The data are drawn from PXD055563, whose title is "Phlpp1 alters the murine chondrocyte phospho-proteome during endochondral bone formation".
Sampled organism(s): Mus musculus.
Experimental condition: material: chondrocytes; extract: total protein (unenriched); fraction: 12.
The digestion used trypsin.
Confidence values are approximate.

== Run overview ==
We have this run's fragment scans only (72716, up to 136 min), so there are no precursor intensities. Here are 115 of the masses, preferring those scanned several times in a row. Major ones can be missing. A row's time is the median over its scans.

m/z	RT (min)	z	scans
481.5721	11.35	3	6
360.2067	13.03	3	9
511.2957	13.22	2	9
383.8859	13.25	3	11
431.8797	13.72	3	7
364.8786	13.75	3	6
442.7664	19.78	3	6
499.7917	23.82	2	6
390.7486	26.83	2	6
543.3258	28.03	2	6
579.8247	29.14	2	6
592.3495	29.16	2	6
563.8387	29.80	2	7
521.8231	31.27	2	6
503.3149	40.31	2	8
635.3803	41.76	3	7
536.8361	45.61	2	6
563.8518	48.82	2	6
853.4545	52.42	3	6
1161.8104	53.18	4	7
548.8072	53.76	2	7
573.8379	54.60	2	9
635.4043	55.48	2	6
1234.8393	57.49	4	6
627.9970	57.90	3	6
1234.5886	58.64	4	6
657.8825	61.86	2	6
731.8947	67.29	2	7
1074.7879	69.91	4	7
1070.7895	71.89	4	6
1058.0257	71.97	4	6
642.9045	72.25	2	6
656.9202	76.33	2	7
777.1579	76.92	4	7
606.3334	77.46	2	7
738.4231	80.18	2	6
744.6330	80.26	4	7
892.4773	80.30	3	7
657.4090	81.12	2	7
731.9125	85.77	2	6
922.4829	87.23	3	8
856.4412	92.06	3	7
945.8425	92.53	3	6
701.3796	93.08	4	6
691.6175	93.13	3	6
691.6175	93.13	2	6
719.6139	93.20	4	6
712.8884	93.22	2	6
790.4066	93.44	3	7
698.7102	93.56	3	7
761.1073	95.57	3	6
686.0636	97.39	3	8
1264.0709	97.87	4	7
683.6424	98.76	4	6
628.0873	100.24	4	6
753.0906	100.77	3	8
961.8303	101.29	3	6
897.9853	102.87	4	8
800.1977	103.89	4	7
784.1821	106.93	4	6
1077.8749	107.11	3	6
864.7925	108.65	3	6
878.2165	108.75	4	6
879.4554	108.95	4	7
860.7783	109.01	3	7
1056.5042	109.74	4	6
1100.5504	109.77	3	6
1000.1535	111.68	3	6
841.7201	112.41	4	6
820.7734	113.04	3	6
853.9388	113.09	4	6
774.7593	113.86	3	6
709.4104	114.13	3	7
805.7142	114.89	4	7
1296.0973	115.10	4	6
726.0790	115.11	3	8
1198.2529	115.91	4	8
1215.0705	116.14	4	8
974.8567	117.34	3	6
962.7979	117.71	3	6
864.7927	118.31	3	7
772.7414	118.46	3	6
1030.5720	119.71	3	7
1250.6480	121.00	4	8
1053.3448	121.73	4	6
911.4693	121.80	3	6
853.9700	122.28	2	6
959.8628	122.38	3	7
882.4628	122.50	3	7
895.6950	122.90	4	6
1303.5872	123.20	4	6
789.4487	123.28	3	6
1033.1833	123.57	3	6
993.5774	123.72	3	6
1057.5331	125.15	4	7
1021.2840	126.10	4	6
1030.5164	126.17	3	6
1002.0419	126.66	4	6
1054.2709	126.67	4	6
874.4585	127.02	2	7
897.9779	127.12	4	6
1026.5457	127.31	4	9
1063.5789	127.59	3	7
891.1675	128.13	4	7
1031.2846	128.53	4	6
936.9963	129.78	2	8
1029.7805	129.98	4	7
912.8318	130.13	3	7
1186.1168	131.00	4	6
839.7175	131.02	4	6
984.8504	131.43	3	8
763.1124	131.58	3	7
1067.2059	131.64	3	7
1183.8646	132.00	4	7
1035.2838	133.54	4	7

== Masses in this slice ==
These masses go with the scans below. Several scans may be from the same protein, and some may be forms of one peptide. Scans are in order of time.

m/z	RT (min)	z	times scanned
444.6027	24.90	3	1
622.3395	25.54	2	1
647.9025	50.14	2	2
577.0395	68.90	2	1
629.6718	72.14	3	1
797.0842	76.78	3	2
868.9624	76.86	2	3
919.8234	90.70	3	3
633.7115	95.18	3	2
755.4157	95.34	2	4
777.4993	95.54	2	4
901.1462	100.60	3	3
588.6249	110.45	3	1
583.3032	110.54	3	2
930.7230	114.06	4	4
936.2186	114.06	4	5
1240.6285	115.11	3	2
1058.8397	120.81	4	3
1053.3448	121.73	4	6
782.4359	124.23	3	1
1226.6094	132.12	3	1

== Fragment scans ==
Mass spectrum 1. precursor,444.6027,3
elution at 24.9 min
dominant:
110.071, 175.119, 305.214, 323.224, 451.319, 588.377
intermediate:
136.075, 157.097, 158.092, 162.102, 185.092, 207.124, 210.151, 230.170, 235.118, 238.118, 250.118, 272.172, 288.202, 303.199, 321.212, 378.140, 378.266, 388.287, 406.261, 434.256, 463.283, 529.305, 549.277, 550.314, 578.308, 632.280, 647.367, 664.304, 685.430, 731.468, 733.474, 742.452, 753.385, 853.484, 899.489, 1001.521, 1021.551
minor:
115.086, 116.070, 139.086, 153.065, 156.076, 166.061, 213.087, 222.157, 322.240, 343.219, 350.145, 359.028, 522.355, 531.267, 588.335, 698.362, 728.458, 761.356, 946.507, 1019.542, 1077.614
Peptide: (tmtpro)-TGSPHPK(tmtpro)
How sure: 0.55
Other contenders: (tmtpro)-PSTGPHK(tmtpro) 0.10; none of these 0.35
From: a variant or close relative of TRIO and F-actin-binding protein (Triobp, Q99KW3), if the peptide is right
Peak identities (top candidate):
immonium H 110.07
intact tag 305.21
y3++ 343.22
a1 378.27
b1 406.26
y1 451.32
b2 463.28
b3 550.31
b4 647.37
y3 685.43

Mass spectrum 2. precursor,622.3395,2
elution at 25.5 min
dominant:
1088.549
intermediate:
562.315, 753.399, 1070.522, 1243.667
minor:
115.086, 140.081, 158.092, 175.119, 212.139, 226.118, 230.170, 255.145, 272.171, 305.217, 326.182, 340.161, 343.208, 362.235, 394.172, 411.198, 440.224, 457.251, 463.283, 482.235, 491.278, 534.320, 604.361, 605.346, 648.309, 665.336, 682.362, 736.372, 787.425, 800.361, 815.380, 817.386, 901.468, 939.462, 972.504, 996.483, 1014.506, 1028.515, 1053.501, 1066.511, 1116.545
Peptide: (tmtpro)-GEAPQNAPR
How sure: 0.99
Other contenders: none
From: TRIO and F-actin-binding protein (Triobp, Q99KW3)
Peak identities:
y1-NH3 158.09
y1 175.12
y2-NH3 255.15
y2 272.17
y3-NH3 326.18
internal-PQN 340.16
y3 343.21
b1 362.24
internal-APQN 411.20
y4-NH3 440.22
y4 457.25
a2 463.28
b2 491.28
a3 534.32
b3 562.32
y6-NH3 665.34
y6 682.36
y7-NH3 736.37
y7 753.40
b5 787.43
b6 901.47
b7 972.50
parent 1243.67

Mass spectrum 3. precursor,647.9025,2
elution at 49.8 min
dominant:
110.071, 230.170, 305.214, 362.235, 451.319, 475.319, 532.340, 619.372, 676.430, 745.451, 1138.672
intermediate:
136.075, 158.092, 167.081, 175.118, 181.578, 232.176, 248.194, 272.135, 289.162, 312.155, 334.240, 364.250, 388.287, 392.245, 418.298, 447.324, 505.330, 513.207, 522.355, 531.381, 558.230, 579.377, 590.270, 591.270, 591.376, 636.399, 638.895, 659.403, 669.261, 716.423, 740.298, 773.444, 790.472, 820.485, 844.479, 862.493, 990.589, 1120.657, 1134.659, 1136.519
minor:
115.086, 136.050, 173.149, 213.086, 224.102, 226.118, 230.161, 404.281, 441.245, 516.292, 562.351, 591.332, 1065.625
Peptide: (tmtpro)-VTGGPGAK(tmtpro)
How sure: 0.99
Other contenders: none
From: Olfactomedin-like protein 3 (Olfml3, Q8BK62)
Peak identities:
internal-PGA 226.12
intact tag 305.21
b1 404.28
y1 451.32
b2 505.33
y2 522.36
b3 562.35
y3 579.38
a4 591.38
b4 619.37
parent-H2O++ 638.90
y4-NH3 659.40
y4 676.43
b5 716.42
a6 745.45
b6 773.44
y6 790.47
b7 844.48

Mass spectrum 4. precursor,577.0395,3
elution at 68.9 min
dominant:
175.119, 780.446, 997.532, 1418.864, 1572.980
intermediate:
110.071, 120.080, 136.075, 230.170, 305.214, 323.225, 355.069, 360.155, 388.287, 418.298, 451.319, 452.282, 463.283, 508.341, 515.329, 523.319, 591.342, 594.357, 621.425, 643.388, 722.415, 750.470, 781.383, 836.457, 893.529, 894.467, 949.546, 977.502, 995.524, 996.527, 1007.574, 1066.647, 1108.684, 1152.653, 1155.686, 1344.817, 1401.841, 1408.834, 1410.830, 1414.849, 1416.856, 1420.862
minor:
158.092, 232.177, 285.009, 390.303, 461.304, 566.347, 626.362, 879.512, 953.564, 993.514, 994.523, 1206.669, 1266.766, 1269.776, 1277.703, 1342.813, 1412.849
Peptide: (tmtpro)-LK(tmtpro)EELGK(tmtpro)
How sure: 0.55
Other contenders: (tmtpro)-LK(tmtpro)EEIGK(tmtpro) 0.35
From: Core histone macro-H2A.2 (Macroh2a2, Q8CCK0) (or a close relative)
Peak identities (top candidate):
intact tag 305.21
a1 390.30
b1 418.30
y1 451.32
y2 508.34
y3 621.43
y4 750.47
y5 879.51
b4 1108.68
Likely co-fragmented peptide: (tmtpro)-FAAQNLHQNLIR, 3+, precursor 577.00. Ions: y1 175.12, y4 515.33, b2 523.32, b3 594.36, y5 643.39, b4 722.42, y6 780.45, b5 836.46, y7 893.53, b6 949.55, y8 1007.57, y10 1206.67, y11 1277.70

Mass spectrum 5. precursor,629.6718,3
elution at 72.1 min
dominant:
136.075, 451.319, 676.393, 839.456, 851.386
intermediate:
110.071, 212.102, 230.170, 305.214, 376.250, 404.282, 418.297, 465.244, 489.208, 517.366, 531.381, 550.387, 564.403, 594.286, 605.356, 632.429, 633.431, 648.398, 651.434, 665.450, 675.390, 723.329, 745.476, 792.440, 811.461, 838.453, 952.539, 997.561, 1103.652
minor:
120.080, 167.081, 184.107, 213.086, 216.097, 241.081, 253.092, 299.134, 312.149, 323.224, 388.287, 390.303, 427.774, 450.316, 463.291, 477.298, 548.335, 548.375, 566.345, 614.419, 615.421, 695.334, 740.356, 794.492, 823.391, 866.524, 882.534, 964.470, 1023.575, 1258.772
Peptide: (tmtpro)-C(cam)EEQLEETIK(tmtpro)
How sure: 0.99
Other contenders: none
From: Core histone macro-H2A.2 (Macroh2a2, Q8CCK0)
Peak identities:
intact tag 305.21
y1 451.32
b1 465.24
y2 564.40
b2 594.29
y3 665.45
a3 695.33
b3 723.33
y4 794.49
a4 823.39
b4 851.39
b5 964.47
Likely co-fragmented peptide: (tmtpro)-ATAGAYIASQTVK(tmtpro), 3+, precursor 630.37. Ions: b2 477.30, b3 548.34, y2 550.39, b4 605.36, y3 651.43, b5 676.39, b6 839.46, y5 866.52, b7 952.54, b8 1023.58

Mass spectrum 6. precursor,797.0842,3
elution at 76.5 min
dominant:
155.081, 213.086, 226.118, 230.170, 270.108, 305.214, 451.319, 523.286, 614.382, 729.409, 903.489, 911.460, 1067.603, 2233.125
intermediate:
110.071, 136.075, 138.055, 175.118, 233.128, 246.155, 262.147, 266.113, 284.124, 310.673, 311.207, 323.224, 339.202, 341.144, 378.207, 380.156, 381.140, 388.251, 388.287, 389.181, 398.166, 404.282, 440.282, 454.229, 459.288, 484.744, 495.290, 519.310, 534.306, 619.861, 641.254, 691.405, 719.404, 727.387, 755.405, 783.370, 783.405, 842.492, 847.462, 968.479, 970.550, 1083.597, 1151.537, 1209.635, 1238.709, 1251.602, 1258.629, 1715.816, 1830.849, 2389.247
Peptide: (tmtpro)-M(ox)APYQGPDAAPGALDYK(tmtpro)
How sure: 0.99
Other contenders: none
From: Alpha-actinin-4 (Actn4, P57780)
Peak identities:
immonium Y 136.08
internal-APG 226.12
internal-GPD 270.11
internal-PDA 284.12
intact tag 305.21
internal-PGAL 339.20
internal-GPDA 341.14
internal-PYQ 389.18
internal-QGPD 398.17
y1 451.32
internal-PGALD 454.23
b2-CH4SO 459.29
a2 495.29
b2 523.29
y7++ 534.31
y2 614.38
b4-CH4SO 719.40
y3 729.41
a4 755.41
b4 783.41
y4 842.49
b5-CH4SO 847.46
b5 911.46
b6 968.48
y6 970.55
y7 1067.60
b9 1251.60
b10-CH4SO 1258.63

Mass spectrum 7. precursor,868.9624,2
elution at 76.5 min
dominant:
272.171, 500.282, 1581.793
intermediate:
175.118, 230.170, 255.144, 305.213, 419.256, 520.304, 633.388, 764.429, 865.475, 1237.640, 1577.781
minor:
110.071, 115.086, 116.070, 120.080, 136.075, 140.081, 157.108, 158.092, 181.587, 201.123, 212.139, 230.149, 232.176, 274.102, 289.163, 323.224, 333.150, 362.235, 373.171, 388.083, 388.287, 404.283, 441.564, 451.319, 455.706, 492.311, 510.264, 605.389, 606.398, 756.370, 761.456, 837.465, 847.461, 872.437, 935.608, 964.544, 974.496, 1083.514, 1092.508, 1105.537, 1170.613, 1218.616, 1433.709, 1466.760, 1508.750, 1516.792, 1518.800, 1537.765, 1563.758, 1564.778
Peptide: (tmtpro)-GGTLMTVTGDVEPR
How sure: 0.99
Other contenders: none
From: Cleavage stimulation factor subunit 2 (Cstf2, Q8BIQ5)
Peak identities:
y1-H2O 157.11
y1-NH3 158.09
y1 175.12
internal-TV 201.12
y2-NH3 255.14
y2 272.17
internal-TGD 274.10
intact tag 305.21
b1 362.24
internal-VTGD 373.17
b2 419.26
a3 492.31
y4 500.28
b3 520.30
a4 605.39
b4 633.39
b5 764.43
b6-H2O 847.46
b6 865.48
y8 872.44
b7 964.54
b10 1237.64

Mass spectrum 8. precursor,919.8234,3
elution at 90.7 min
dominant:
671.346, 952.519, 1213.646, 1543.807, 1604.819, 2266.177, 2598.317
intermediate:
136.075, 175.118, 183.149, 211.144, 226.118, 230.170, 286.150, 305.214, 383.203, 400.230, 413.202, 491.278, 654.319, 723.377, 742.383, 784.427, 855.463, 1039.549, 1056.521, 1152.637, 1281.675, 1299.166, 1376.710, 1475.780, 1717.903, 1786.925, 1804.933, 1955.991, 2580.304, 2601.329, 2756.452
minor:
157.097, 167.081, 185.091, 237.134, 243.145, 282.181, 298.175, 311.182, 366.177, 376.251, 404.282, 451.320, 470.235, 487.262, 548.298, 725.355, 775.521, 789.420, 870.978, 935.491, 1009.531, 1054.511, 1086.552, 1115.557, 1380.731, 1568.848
Peptide: (tmtpro)-ADGPRPSLDYVELSPLAPSSPQR as its M+1 isotope
How sure: 0.99
Other contenders: none
From: TRIO and F-actin-binding protein (Triobp, Q99KW3)
Peak identities:
immonium Y 136.08
internal-PS-CO 157.10
internal-PS-H2O 167.08
y1 175.12
internal-PL-CO 183.15
internal-PS 185.09
internal-PL 211.14
internal-PQ 226.12
internal-PLA 282.18
y2-NH3 286.15
internal-PSL 298.18
intact tag 305.21
internal-GPR 311.18
b1 376.25
y3-NH3 383.20
y3 400.23
internal-PSLD 413.20
y4-NH3 470.24
y4 487.26
b2 491.28
b3 548.30
y6-NH3 654.32
y6 671.35
y7-NH3 725.36
y7 742.38
b5-NH3 784.43
y8 855.46
y9-NH3 935.49
y9 952.52
y10 1039.55
y11 1152.64
b9 1213.65
y12 1281.68
b10 1376.71
b11 1475.78
y14 1543.81
b12 1604.82
b13 1717.90
b14-H2O 1786.93
b14 1804.93
y18 1955.99
y21 2266.18
parent 2756.45

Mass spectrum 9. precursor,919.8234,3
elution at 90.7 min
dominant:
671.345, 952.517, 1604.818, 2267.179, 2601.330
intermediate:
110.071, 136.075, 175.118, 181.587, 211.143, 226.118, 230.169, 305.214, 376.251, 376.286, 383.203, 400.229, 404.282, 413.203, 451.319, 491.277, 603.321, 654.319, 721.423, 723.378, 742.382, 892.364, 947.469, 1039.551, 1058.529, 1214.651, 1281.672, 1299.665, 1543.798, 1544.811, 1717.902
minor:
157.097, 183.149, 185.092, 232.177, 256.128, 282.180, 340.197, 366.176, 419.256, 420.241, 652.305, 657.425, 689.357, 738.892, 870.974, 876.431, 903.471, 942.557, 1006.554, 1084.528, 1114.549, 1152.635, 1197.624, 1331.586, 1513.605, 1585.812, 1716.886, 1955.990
Peptide: (tmtpro)-ADGPRPSLDYVELSPLAPSSPQR as its M+1 isotope
How sure: 0.99
Other contenders: none
From: TRIO and F-actin-binding protein (Triobp, Q99KW3)
Peak identities:
immonium Y 136.08
y1 175.12
internal-APS 256.13
internal-PLA 282.18
intact tag 305.21
b1 376.25
y3-NH3 383.20
y3 400.23
internal-PSLD 413.20
b2 491.28
y6-NH3 654.32
y6 671.35
y7 742.38
y9 952.52
y10 1039.55
y11 1152.64
y12 1281.67
y14 1543.80
y14 M+1 1544.81
b12 1604.82
b13 1717.90
y18 1955.99

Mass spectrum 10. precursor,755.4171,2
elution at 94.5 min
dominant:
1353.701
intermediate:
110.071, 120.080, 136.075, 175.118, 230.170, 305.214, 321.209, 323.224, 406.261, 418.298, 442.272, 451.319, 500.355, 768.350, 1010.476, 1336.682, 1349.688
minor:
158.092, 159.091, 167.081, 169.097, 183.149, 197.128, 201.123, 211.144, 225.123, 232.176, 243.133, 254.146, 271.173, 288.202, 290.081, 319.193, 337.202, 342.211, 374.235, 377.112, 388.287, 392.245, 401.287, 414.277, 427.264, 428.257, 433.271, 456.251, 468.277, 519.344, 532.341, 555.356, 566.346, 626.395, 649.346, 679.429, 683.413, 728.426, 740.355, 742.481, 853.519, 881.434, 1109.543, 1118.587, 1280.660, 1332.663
Peptide: (tmtpro)-SSC(cam)ELEVLLR
How sure: 0.99
Other contenders: none
From: TRIO and F-actin-binding protein (Triobp, Q99KW3)
Peak identities:
y1-NH3 158.09
y1 175.12
y2-NH3 271.17
y2 288.20
intact tag 305.21
internal-SC(cam)E 377.11
b1 392.25
y3 401.29
y7-H2O++ 427.26
y4 500.36
a4 740.36
y6 742.48
b4 768.35
y7-H2O 853.52
b5 881.43
b6 1010.48
b7 1109.54
y9 1118.59

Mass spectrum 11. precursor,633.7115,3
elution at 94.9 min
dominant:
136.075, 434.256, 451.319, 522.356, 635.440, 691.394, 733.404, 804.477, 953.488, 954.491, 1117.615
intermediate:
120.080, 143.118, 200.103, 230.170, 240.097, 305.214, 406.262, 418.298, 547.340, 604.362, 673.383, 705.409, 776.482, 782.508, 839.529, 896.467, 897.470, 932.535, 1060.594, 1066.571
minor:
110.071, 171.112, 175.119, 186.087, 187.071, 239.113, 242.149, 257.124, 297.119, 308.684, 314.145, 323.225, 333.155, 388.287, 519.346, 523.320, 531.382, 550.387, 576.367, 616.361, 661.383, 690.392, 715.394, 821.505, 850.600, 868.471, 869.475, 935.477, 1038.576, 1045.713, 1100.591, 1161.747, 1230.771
Peptide: (tmtpro)-ELSGIQQGFLAK(tmtpro)
How sure: 0.99
Other contenders: none
From: BAG family molecular chaperone regulator 1 (Bag1, Q60739)
Peak identities:
immonium F 120.08
internal-GI-CO 143.12
internal-GI 171.11
internal-QG 186.09
internal-IQ 242.15
internal-QQ 257.12
intact tag 305.21
internal-QQG 314.15
internal-QGF 333.16
a1 406.26
b1 434.26
y1 451.32
a2 519.35
y2 522.36
b2 547.34
b3-H2O 616.36
y3 635.44
b4-H2O 673.38
b4 691.39
a5 776.48
y4 782.51
b5 804.48
y5 839.53
b6 932.54
b7 1060.59
b8-NH3 1100.59
b8 1117.62

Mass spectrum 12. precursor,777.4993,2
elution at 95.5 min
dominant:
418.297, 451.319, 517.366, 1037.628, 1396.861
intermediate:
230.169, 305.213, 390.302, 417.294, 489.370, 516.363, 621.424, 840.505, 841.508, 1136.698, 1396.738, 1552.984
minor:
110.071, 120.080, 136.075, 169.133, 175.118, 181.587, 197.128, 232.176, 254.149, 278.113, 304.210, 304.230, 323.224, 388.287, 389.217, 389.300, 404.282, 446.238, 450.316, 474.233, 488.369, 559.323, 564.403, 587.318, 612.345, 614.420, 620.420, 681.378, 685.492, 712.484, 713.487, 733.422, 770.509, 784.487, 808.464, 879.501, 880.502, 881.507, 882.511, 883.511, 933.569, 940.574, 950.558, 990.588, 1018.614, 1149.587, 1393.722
Peptide: (tmtpro)-LVPVGYGIK(tmtpro)
How sure: 0.99
Other contenders: none
From: Elongation factor 1-beta (Eef1b, O70251)
Peak identities:
immonium Y 136.08
internal-VP-CO 169.13
internal-VP 197.13
internal-PVG 254.15
internal-GYG 278.11
intact tag 305.21
a1 390.30
b1 418.30
y1 451.32
internal-PVGYG 474.23
a2 489.37
b2 517.37
y2 564.40
internal-PVGYGI 587.32
b3 614.42
y3 621.42
a4 685.49
b4 713.49
b5 770.51
y4 784.49
y5 841.51
b6 933.57
y6 940.57
b7 990.59
y7 1037.63
y8 1136.70

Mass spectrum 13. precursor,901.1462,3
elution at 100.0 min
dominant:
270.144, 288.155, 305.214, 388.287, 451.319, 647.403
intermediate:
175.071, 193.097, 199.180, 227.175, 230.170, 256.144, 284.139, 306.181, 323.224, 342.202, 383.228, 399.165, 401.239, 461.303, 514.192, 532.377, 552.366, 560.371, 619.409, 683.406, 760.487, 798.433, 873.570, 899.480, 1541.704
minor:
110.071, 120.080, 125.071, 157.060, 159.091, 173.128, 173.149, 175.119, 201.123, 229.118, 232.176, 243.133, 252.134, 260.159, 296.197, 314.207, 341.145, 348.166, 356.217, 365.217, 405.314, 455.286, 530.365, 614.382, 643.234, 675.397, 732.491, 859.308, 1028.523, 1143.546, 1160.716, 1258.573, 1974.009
Peptide: SSILLDVK(tmtpro)PWDDETDMTK(tmtpro)
How sure: 0.99
Other contenders: none
From: Elongation factor 1-beta (Eef1b, O70251)
Peak identities:
b2-H2O 157.06
immonium W 159.09
internal-SI-CO 173.13
b2 175.07
internal-IL-CO 199.18
internal-SI 201.12
internal-IL 227.18
internal-LD 229.12
internal-PW-CO 256.14
a3 260.16
b3-H2O 270.14
internal-PW 284.14
b3 288.16
internal-SIL-H2O 296.20
intact tag 305.21
internal-SIL 314.21
internal-LLD 342.20
b4-H2O 383.23
internal-PWD 399.17
b4 401.24
y1 451.32
internal-ILLD 455.29
internal-PWDD 514.19
internal-VK(tmtpro) 532.38
y2 552.37
internal-PWDDE 643.23
internal-DVK(tmtpro) 647.40
y3 683.41
internal-LDVK(tmtpro) 760.49
y4 798.43
y5 899.48
y6 1028.52
y7 1143.55
b8 1160.72
y8 1258.57
y10 1541.70
y11 1974.01

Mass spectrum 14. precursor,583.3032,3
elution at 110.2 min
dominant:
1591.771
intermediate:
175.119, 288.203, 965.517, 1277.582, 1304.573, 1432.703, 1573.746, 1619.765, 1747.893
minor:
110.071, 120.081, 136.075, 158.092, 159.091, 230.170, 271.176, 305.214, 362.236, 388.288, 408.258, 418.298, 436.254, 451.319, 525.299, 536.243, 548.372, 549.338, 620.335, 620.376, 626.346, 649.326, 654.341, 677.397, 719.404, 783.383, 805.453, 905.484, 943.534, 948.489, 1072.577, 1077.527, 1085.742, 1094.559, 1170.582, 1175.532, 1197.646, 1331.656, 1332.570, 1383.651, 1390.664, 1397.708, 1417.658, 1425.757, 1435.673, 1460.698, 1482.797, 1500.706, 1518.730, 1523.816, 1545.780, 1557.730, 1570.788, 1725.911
Peptide: (tmtpro)-GYEEWLLNEIR plus a sodium ion in place of a proton (+21.982 Da), site not determined
How sure: 0.90
Other contenders: none
From: Alpha-actinin-4 (Actn4, P57780) (or a close relative)
Peak identities:
immonium Y 136.08
y1-NH3 158.09
immonium W 159.09
y1 175.12
y2-NH3 271.18
y2 288.20
intact tag 305.21
b1 362.24
b2 525.30
a3 626.35
b3 654.34
y7 943.53
y8-NH3 1077.53
y8 1094.56
b8 1331.66
a9 1432.70
b9 1460.70
parent 1747.89

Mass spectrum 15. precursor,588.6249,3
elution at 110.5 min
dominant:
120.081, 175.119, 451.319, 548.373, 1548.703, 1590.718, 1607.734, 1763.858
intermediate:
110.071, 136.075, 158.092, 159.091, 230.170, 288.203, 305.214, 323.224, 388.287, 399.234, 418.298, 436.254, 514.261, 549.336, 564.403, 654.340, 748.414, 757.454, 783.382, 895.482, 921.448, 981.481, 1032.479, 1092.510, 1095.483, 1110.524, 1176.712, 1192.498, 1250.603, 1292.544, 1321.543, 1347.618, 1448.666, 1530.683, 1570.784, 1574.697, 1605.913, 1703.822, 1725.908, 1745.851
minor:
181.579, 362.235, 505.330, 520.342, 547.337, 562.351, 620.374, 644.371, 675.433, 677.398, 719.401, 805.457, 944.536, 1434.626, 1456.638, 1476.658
Peptide: not identified

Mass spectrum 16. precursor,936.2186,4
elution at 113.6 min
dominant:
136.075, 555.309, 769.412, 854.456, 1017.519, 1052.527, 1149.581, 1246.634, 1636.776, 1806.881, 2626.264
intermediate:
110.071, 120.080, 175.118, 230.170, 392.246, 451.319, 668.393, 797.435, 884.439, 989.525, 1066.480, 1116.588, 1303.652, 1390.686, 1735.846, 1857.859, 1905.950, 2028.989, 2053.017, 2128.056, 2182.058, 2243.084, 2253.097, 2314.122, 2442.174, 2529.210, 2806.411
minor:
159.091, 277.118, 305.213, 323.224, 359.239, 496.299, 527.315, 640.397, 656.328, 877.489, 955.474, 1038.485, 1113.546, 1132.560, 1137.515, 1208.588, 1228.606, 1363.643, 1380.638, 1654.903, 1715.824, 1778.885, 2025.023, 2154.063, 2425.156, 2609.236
Peptide: (tmtpro)-SYIEGYVPSQADVAVFEAVSGPPPADLC(cam)HALR and a sodium ion in place of a proton (+21.982 Da), position not fixed by the fragments
How sure: 0.90
Other contenders: none
From: Elongation factor 1-beta (Eef1b, O70251)
Peak identities:
immonium H 110.07
immonium F 120.08
immonium Y 136.08
y1 175.12
internal-FE 277.12
intact tag 305.21
y3 359.24
b1 392.25
y4 496.30
a2 527.32
b2 555.31
a3 640.40
y5 656.33
b3 668.39
y6 769.41
b4 797.44
b5 854.46
y7 884.44
y8 955.47
a6 989.53
b6 1017.52
y9 1052.53
b7 1116.59
y10-NH3 1132.56
y10 1149.58
y11 1246.63
y12 1303.65
y13 1390.69
b12 1636.78
b13 1735.85
a14 1778.89
b14 1806.88
b15 1905.95
a16 2025.02
b16 2053.02
a17 2154.06
b17 2182.06
y21 2243.08
b18 2253.10
y22 2314.12
y23-NH3 2425.16
y23 2442.17
y24 2529.21
y25-NH3 2609.24
y25 2626.26

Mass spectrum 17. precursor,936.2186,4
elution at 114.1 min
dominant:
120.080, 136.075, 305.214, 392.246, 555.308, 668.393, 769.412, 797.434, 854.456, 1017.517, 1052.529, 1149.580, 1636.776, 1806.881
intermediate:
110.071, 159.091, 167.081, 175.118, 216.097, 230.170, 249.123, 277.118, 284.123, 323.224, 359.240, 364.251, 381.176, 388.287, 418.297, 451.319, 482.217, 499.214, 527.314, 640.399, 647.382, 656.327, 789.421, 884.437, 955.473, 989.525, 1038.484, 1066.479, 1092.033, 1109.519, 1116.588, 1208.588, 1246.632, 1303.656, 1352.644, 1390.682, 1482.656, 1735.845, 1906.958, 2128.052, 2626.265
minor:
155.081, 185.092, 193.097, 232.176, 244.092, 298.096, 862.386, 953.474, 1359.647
The same precursor as scan 16 and at about the same time. Shared peaks include scan 16's y7, y8, y9, y10, y11, y12, y13 and y25.
Peptide: (tmtpro)-SYIEGYVPSQADVAVFEAVSGPPPADLC(cam)HALR with a sodium ion in place of a proton (+21.982 Da) (unlocalised)
How sure: 0.90
Other contenders: none
From: Elongation factor 1-beta (Eef1b, O70251)
Peak identities:
immonium H 110.07
immonium F 120.08
immonium Y 136.08
internal-GP 155.08
internal-PS-H2O 167.08
y1 175.12
internal-PS 185.09
internal-SQ 216.10
internal-FE-CO 249.12
internal-FE 277.12
internal-PAD 284.12
internal-C(cam)H 298.10
intact tag 305.21
y3 359.24
a1 364.25
internal-PPAD 381.18
b1 392.25
internal-LC(cam)HA 482.22
a2 527.31
b2 555.31
a3 640.40
y5 656.33
b3 668.39
y6 769.41
b4 797.43
b5 854.46
y7 884.44
y8 955.47
a6 989.53
b6 1017.52
y9 1052.53
b7 1116.59
y10 1149.58
y11 1246.63
y12 1303.66
y13 1390.68
b12 1636.78
b13 1735.85
b14 1806.88
y25 2626.27

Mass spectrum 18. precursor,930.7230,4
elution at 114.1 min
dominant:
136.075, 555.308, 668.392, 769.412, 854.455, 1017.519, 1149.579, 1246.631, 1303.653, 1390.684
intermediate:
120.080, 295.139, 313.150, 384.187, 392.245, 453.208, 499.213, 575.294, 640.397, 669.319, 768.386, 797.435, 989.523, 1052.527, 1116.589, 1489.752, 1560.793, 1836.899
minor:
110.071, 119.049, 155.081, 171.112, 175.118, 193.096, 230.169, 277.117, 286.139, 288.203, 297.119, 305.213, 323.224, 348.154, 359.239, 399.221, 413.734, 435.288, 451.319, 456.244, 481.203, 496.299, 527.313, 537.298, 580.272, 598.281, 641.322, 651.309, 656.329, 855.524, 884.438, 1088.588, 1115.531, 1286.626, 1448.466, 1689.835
Relative to scan 16, this peptide measures about 21.98 Da lighter. The peaks in common include scan 16's y5, y6, y7, y9, y10, y11, y12 and y13.
Peptide: (tmtpro)-SYIEGYVPSQADVAVFEAVSGPPPADLC(cam)HALR
How sure: 0.99
Other contenders: none
From: Elongation factor 1-beta (Eef1b, O70251)
Peak identities:
immonium H 110.07
immonium F 120.08
immonium Y 136.08
internal-GP 155.08
internal-VA 171.11
y1 175.12
internal-FE 277.12
internal-ADV 286.14
y2 288.20
internal-PSQ-H2O 295.14
intact tag 305.21
internal-PSQ 313.15
internal-FEA 348.15
y3 359.24
internal-PSQA 384.19
b1 392.25
y4 496.30
internal-PSQAD 499.21
a2 527.31
b2-H2O 537.30
b2 555.31
y10++ 575.29
internal-PSQADV 598.28
a3 640.40
y5 656.33
b3 668.39
y6 769.41
b4 797.44
b5 854.46
y7 884.44
a6 989.52
b6 1017.52
y9 1052.53
a7 1088.59
b7 1116.59
y10 1149.58
y11 1246.63
y12-NH3 1286.63
y12 1303.65
y13 1390.68
y14 1489.75
y15 1560.79
y16 1689.84
y17 1836.90

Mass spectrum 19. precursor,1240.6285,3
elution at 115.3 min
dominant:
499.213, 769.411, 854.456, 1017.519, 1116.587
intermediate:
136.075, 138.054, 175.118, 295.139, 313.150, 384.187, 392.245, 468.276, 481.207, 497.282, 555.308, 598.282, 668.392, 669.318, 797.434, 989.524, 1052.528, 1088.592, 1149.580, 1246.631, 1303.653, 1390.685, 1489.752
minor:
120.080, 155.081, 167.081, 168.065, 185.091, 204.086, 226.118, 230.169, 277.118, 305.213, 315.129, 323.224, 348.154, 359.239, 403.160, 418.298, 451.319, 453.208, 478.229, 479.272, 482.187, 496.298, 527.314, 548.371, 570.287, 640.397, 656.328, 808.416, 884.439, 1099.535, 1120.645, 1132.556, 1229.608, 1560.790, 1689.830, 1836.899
Same neutral mass as scan 18, in a different charge state. Shared peaks include that scan's y10, y11, y12, y13, y14, y15, y16 and y17.
Peptide: (tmtpro)-SYIEGYVPSQADVAVFEAVSGPPPADLC(cam)HALR
How sure: 0.99
Other contenders: none
From: Elongation factor 1-beta (Eef1b, O70251)
Peak identities:
immonium F 120.08
immonium Y 136.08
internal-GP 155.08
internal-PS-H2O 167.08
y1 175.12
internal-PS 185.09
internal-FE 277.12
internal-PSQ-H2O 295.14
intact tag 305.21
internal-PSQ 313.15
internal-QAD 315.13
internal-FEA 348.15
y3 359.24
internal-PSQA 384.19
b1 392.25
internal-PPPAD 478.23
y4-NH3 479.27
y4 496.30
internal-PSQAD 499.21
a2 527.31
b2 555.31
internal-PSQADV 598.28
a3 640.40
y5 656.33
b3 668.39
y6 769.41
b4 797.43
b5 854.46
y7 884.44
a6 989.52
b6 1017.52
y9 1052.53
a7 1088.59
b7 1116.59
y10-NH3 1132.56
y10 1149.58
y11-NH3 1229.61
y11 1246.63
y12 1303.65
y13 1390.69
y14 1489.75
y15 1560.79
y16 1689.83
y17 1836.90

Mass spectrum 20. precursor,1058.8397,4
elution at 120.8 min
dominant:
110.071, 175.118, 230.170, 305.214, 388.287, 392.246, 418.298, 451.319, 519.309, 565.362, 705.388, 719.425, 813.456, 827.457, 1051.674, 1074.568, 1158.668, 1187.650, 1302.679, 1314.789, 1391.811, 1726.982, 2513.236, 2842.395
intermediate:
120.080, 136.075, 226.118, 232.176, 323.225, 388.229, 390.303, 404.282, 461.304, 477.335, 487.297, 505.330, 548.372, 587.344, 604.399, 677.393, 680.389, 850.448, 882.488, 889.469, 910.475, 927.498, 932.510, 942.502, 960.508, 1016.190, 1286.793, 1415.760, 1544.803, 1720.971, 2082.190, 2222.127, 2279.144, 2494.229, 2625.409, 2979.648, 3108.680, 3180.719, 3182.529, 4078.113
Peptide: unknown

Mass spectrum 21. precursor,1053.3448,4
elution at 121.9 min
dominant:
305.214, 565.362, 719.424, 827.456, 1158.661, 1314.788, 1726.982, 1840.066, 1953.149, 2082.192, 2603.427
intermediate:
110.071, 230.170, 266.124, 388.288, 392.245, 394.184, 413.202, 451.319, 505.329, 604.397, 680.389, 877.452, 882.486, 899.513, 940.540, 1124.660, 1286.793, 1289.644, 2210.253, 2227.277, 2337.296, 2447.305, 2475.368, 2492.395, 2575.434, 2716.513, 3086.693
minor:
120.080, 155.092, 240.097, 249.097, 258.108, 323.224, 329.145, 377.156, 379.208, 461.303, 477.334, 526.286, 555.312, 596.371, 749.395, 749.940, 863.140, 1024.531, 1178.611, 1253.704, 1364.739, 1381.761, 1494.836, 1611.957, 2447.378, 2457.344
Peptide: (tmtpro)-SIVDYK(tmtpro)PSLDLLEQQHQLIQEALIFDNK(tmtpro)
How sure: 0.99
Other contenders: none
From: Alpha-actinin-4 (Actn4, P57780)
Peak identities:
immonium H 110.07
immonium F 120.08
internal-EQ-H2O 240.10
internal-EQ 258.11
internal-QH 266.12
intact tag 305.21
internal-QEA 329.15
internal-HQL 379.21
b1 392.25
internal-QQH 394.18
internal-PSLD 413.20
y1 451.32
a2 477.33
b2 505.33
internal-PSLDL 526.29
y2 565.36
internal-YK(tmtpro) 596.37
b3 604.40
y3 680.39
b4 719.42
b8++ 749.94
y4 827.46
b5 882.49
y5 940.54
y7 1124.66
y8 1253.70
a6 1286.79
b6 1314.79
y9-NH3 1364.74
y9 1381.76
y10 1494.84
b9 1611.96
b10 1726.98
b11 1840.07
b12 1953.15
b13 2082.19
b14 2210.25
a16 2447.38
b16-H2O 2457.34
b16 2475.37
a17 2575.43
b17 2603.43
b18 2716.51
b21 3086.69

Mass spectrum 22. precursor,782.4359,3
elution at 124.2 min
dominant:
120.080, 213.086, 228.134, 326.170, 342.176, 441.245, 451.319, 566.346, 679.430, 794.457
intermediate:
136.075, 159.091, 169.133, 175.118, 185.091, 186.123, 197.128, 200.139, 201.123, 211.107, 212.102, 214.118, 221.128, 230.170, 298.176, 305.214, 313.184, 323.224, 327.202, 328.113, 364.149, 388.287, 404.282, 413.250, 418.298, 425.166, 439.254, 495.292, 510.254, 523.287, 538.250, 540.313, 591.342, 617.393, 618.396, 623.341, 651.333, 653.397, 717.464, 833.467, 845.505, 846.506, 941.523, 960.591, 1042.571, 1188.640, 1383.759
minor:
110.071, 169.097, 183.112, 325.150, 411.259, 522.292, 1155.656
Peptide: NLNVVIPDPDILTFDLDK(tmtpro)
How sure: 0.99
Other contenders: none
From: Protein phosphatase 1L (Ppm1l, Q8BHN0)
Peak identities:
immonium F 120.08
internal-PD-CO 185.09
internal-NV-CO 186.12
a2 200.14
b2-NH3 211.11
internal-PD 213.09
internal-NV 214.12
b2 228.13
intact tag 305.21
internal-NVV 313.18
b3-NH3 325.15
internal-IPD 326.17
internal-LNV 327.20
internal-DPD 328.11
b3 342.18
internal-TFD 364.15
a4 413.25
internal-PDPD 425.17
internal-PDIL 439.25
b4 441.25
y1 451.32
b5-NH3 523.29
internal-PDPDI 538.25
b5 540.31
y2 566.35
internal-PDPDIL 651.33
b6 653.40
y3 679.43
y4 794.46
y5 941.52
y6 1042.57
y7 1155.66
y9 1383.76

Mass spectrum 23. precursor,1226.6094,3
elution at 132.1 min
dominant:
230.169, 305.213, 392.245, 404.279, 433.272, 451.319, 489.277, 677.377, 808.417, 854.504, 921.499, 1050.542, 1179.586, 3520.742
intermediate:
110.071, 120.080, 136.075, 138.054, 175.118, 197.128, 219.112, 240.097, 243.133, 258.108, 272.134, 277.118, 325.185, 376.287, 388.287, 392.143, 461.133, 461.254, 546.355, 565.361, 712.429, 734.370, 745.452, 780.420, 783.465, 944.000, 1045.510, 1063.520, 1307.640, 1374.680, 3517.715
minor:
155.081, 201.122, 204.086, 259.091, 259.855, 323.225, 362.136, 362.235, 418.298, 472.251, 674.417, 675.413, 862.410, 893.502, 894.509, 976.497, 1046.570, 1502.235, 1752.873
Peptide: (tmtpro)-VGTDMLEEQITAFEDYVQSM(ox)DVAAFNK(tmtpro) as its M+2 isotope
How sure: 0.90
Other contenders: none
From: Elongation factor 1-beta (Eef1b, O70251)
Peak identities:
immonium F 120.08
immonium Y 136.08
internal-AF 219.11
internal-EQ-H2O 240.10
internal-LE 243.13
internal-EQ 258.11
internal-EE 259.09
internal-FE 277.12
intact tag 305.21
internal-M(ox)DV 362.14
a1 376.29
internal-FED 392.14
b1 404.28
y1 451.32
y2 565.36
b4 677.38
y3 712.43
a5 780.42
y4 783.47
b5 808.42
y5 854.50
a6 893.50
a6 M+1 894.51
b6 921.50
b7 1050.54
b8 1179.59
b9 1307.64

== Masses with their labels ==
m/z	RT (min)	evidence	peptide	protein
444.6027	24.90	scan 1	(tmtpro)-TGSPHPK(tmtpro) (uncertain)	a variant or close relative of Triobp, if the peptide is right
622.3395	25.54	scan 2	(tmtpro)-GEAPQNAPR	Triobp
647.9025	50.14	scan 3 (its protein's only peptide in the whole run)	(tmtpro)-VTGGPGAK(tmtpro)	Olfml3 (rests on one peptide)
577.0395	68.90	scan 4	(tmtpro)-LK(tmtpro)EELGK(tmtpro) (I or L uncertain)	Macroh2a2 (or a close relative)
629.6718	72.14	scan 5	(tmtpro)-C(cam)EEQLEETIK(tmtpro)	Macroh2a2
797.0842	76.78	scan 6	(tmtpro)-M(ox)APYQGPDAAPGALDYK(tmtpro)	Actn4
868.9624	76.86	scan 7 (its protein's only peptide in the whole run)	(tmtpro)-GGTLMTVTGDVEPR	Cstf2 (rests on one peptide)
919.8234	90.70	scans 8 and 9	(tmtpro)-ADGPRPSLDYVELSPLAPSSPQR as its M+1 isotope	Triobp
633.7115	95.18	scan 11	(tmtpro)-ELSGIQQGFLAK(tmtpro)	Bag1
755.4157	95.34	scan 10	(tmtpro)-SSC(cam)ELEVLLR	Triobp
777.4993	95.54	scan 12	(tmtpro)-LVPVGYGIK(tmtpro)	Eef1b
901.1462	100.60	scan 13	SSILLDVK(tmtpro)PWDDETDMTK(tmtpro)	Eef1b
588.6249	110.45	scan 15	unlabelled	-
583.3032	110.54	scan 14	(tmtpro)-GYEEWLLNEIR, carrying a sodium ion in place of a proton (+21.982 Da) at an undetermined site	Actn4 (or a close relative)
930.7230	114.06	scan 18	(tmtpro)-SYIEGYVPSQADVAVFEAVSGPPPADLC(cam)HALR	Eef1b
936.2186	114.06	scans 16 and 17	(tmtpro)-SYIEGYVPSQADVAVFEAVSGPPPADLC(cam)HALR plus a sodium ion in place of a proton (+21.982 Da), site not determined	Eef1b
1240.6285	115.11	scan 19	(tmtpro)-SYIEGYVPSQADVAVFEAVSGPPPADLC(cam)HALR	Eef1b
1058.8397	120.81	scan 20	unlabelled	-
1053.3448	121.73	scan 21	(tmtpro)-SIVDYK(tmtpro)PSLDLLEQQHQLIQEALIFDNK(tmtpro)	Actn4
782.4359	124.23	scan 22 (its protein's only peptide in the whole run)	NLNVVIPDPDILTFDLDK(tmtpro)	Ppm1l (rests on one peptide)
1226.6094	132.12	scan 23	(tmtpro)-VGTDMLEEQITAFEDYVQSM(ox)DVAAFNK(tmtpro) as its M+2 isotope	Eef1b

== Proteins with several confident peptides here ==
- Scans 2, 8, 9 and 10: 3 peptides of TRIO and F-actin-binding protein (Triobp, Q99KW3). These scans cover residues 1585-1607, 1736-1744 and 1928-1937 of its 2014 residues. Scan 1 may belong here too.
- Scans 4 and 5: 2 peptides of Core histone macro-H2A.2 (Macroh2a2, Q8CCK0). These scans cover residues 225-231 and 286-295 of its 372 residues. 1 of the peptides could also come from a close relative.
- Scans 6, 14 and 21: 3 peptides of Alpha-actinin-4 (Actn4, P57780). These scans cover residues 397-407, 697-724 and 884-900 of its 912 residues. 1 of the peptides could also come from a close relative.
- Scans 12, 13, 16, 17, 18, 19 and 23: 4 peptides of Elongation factor 1-beta (Eef1b, O70251). These scans cover residues 23-54, 140-157, 177-185 and 198-224 of its 225 residues.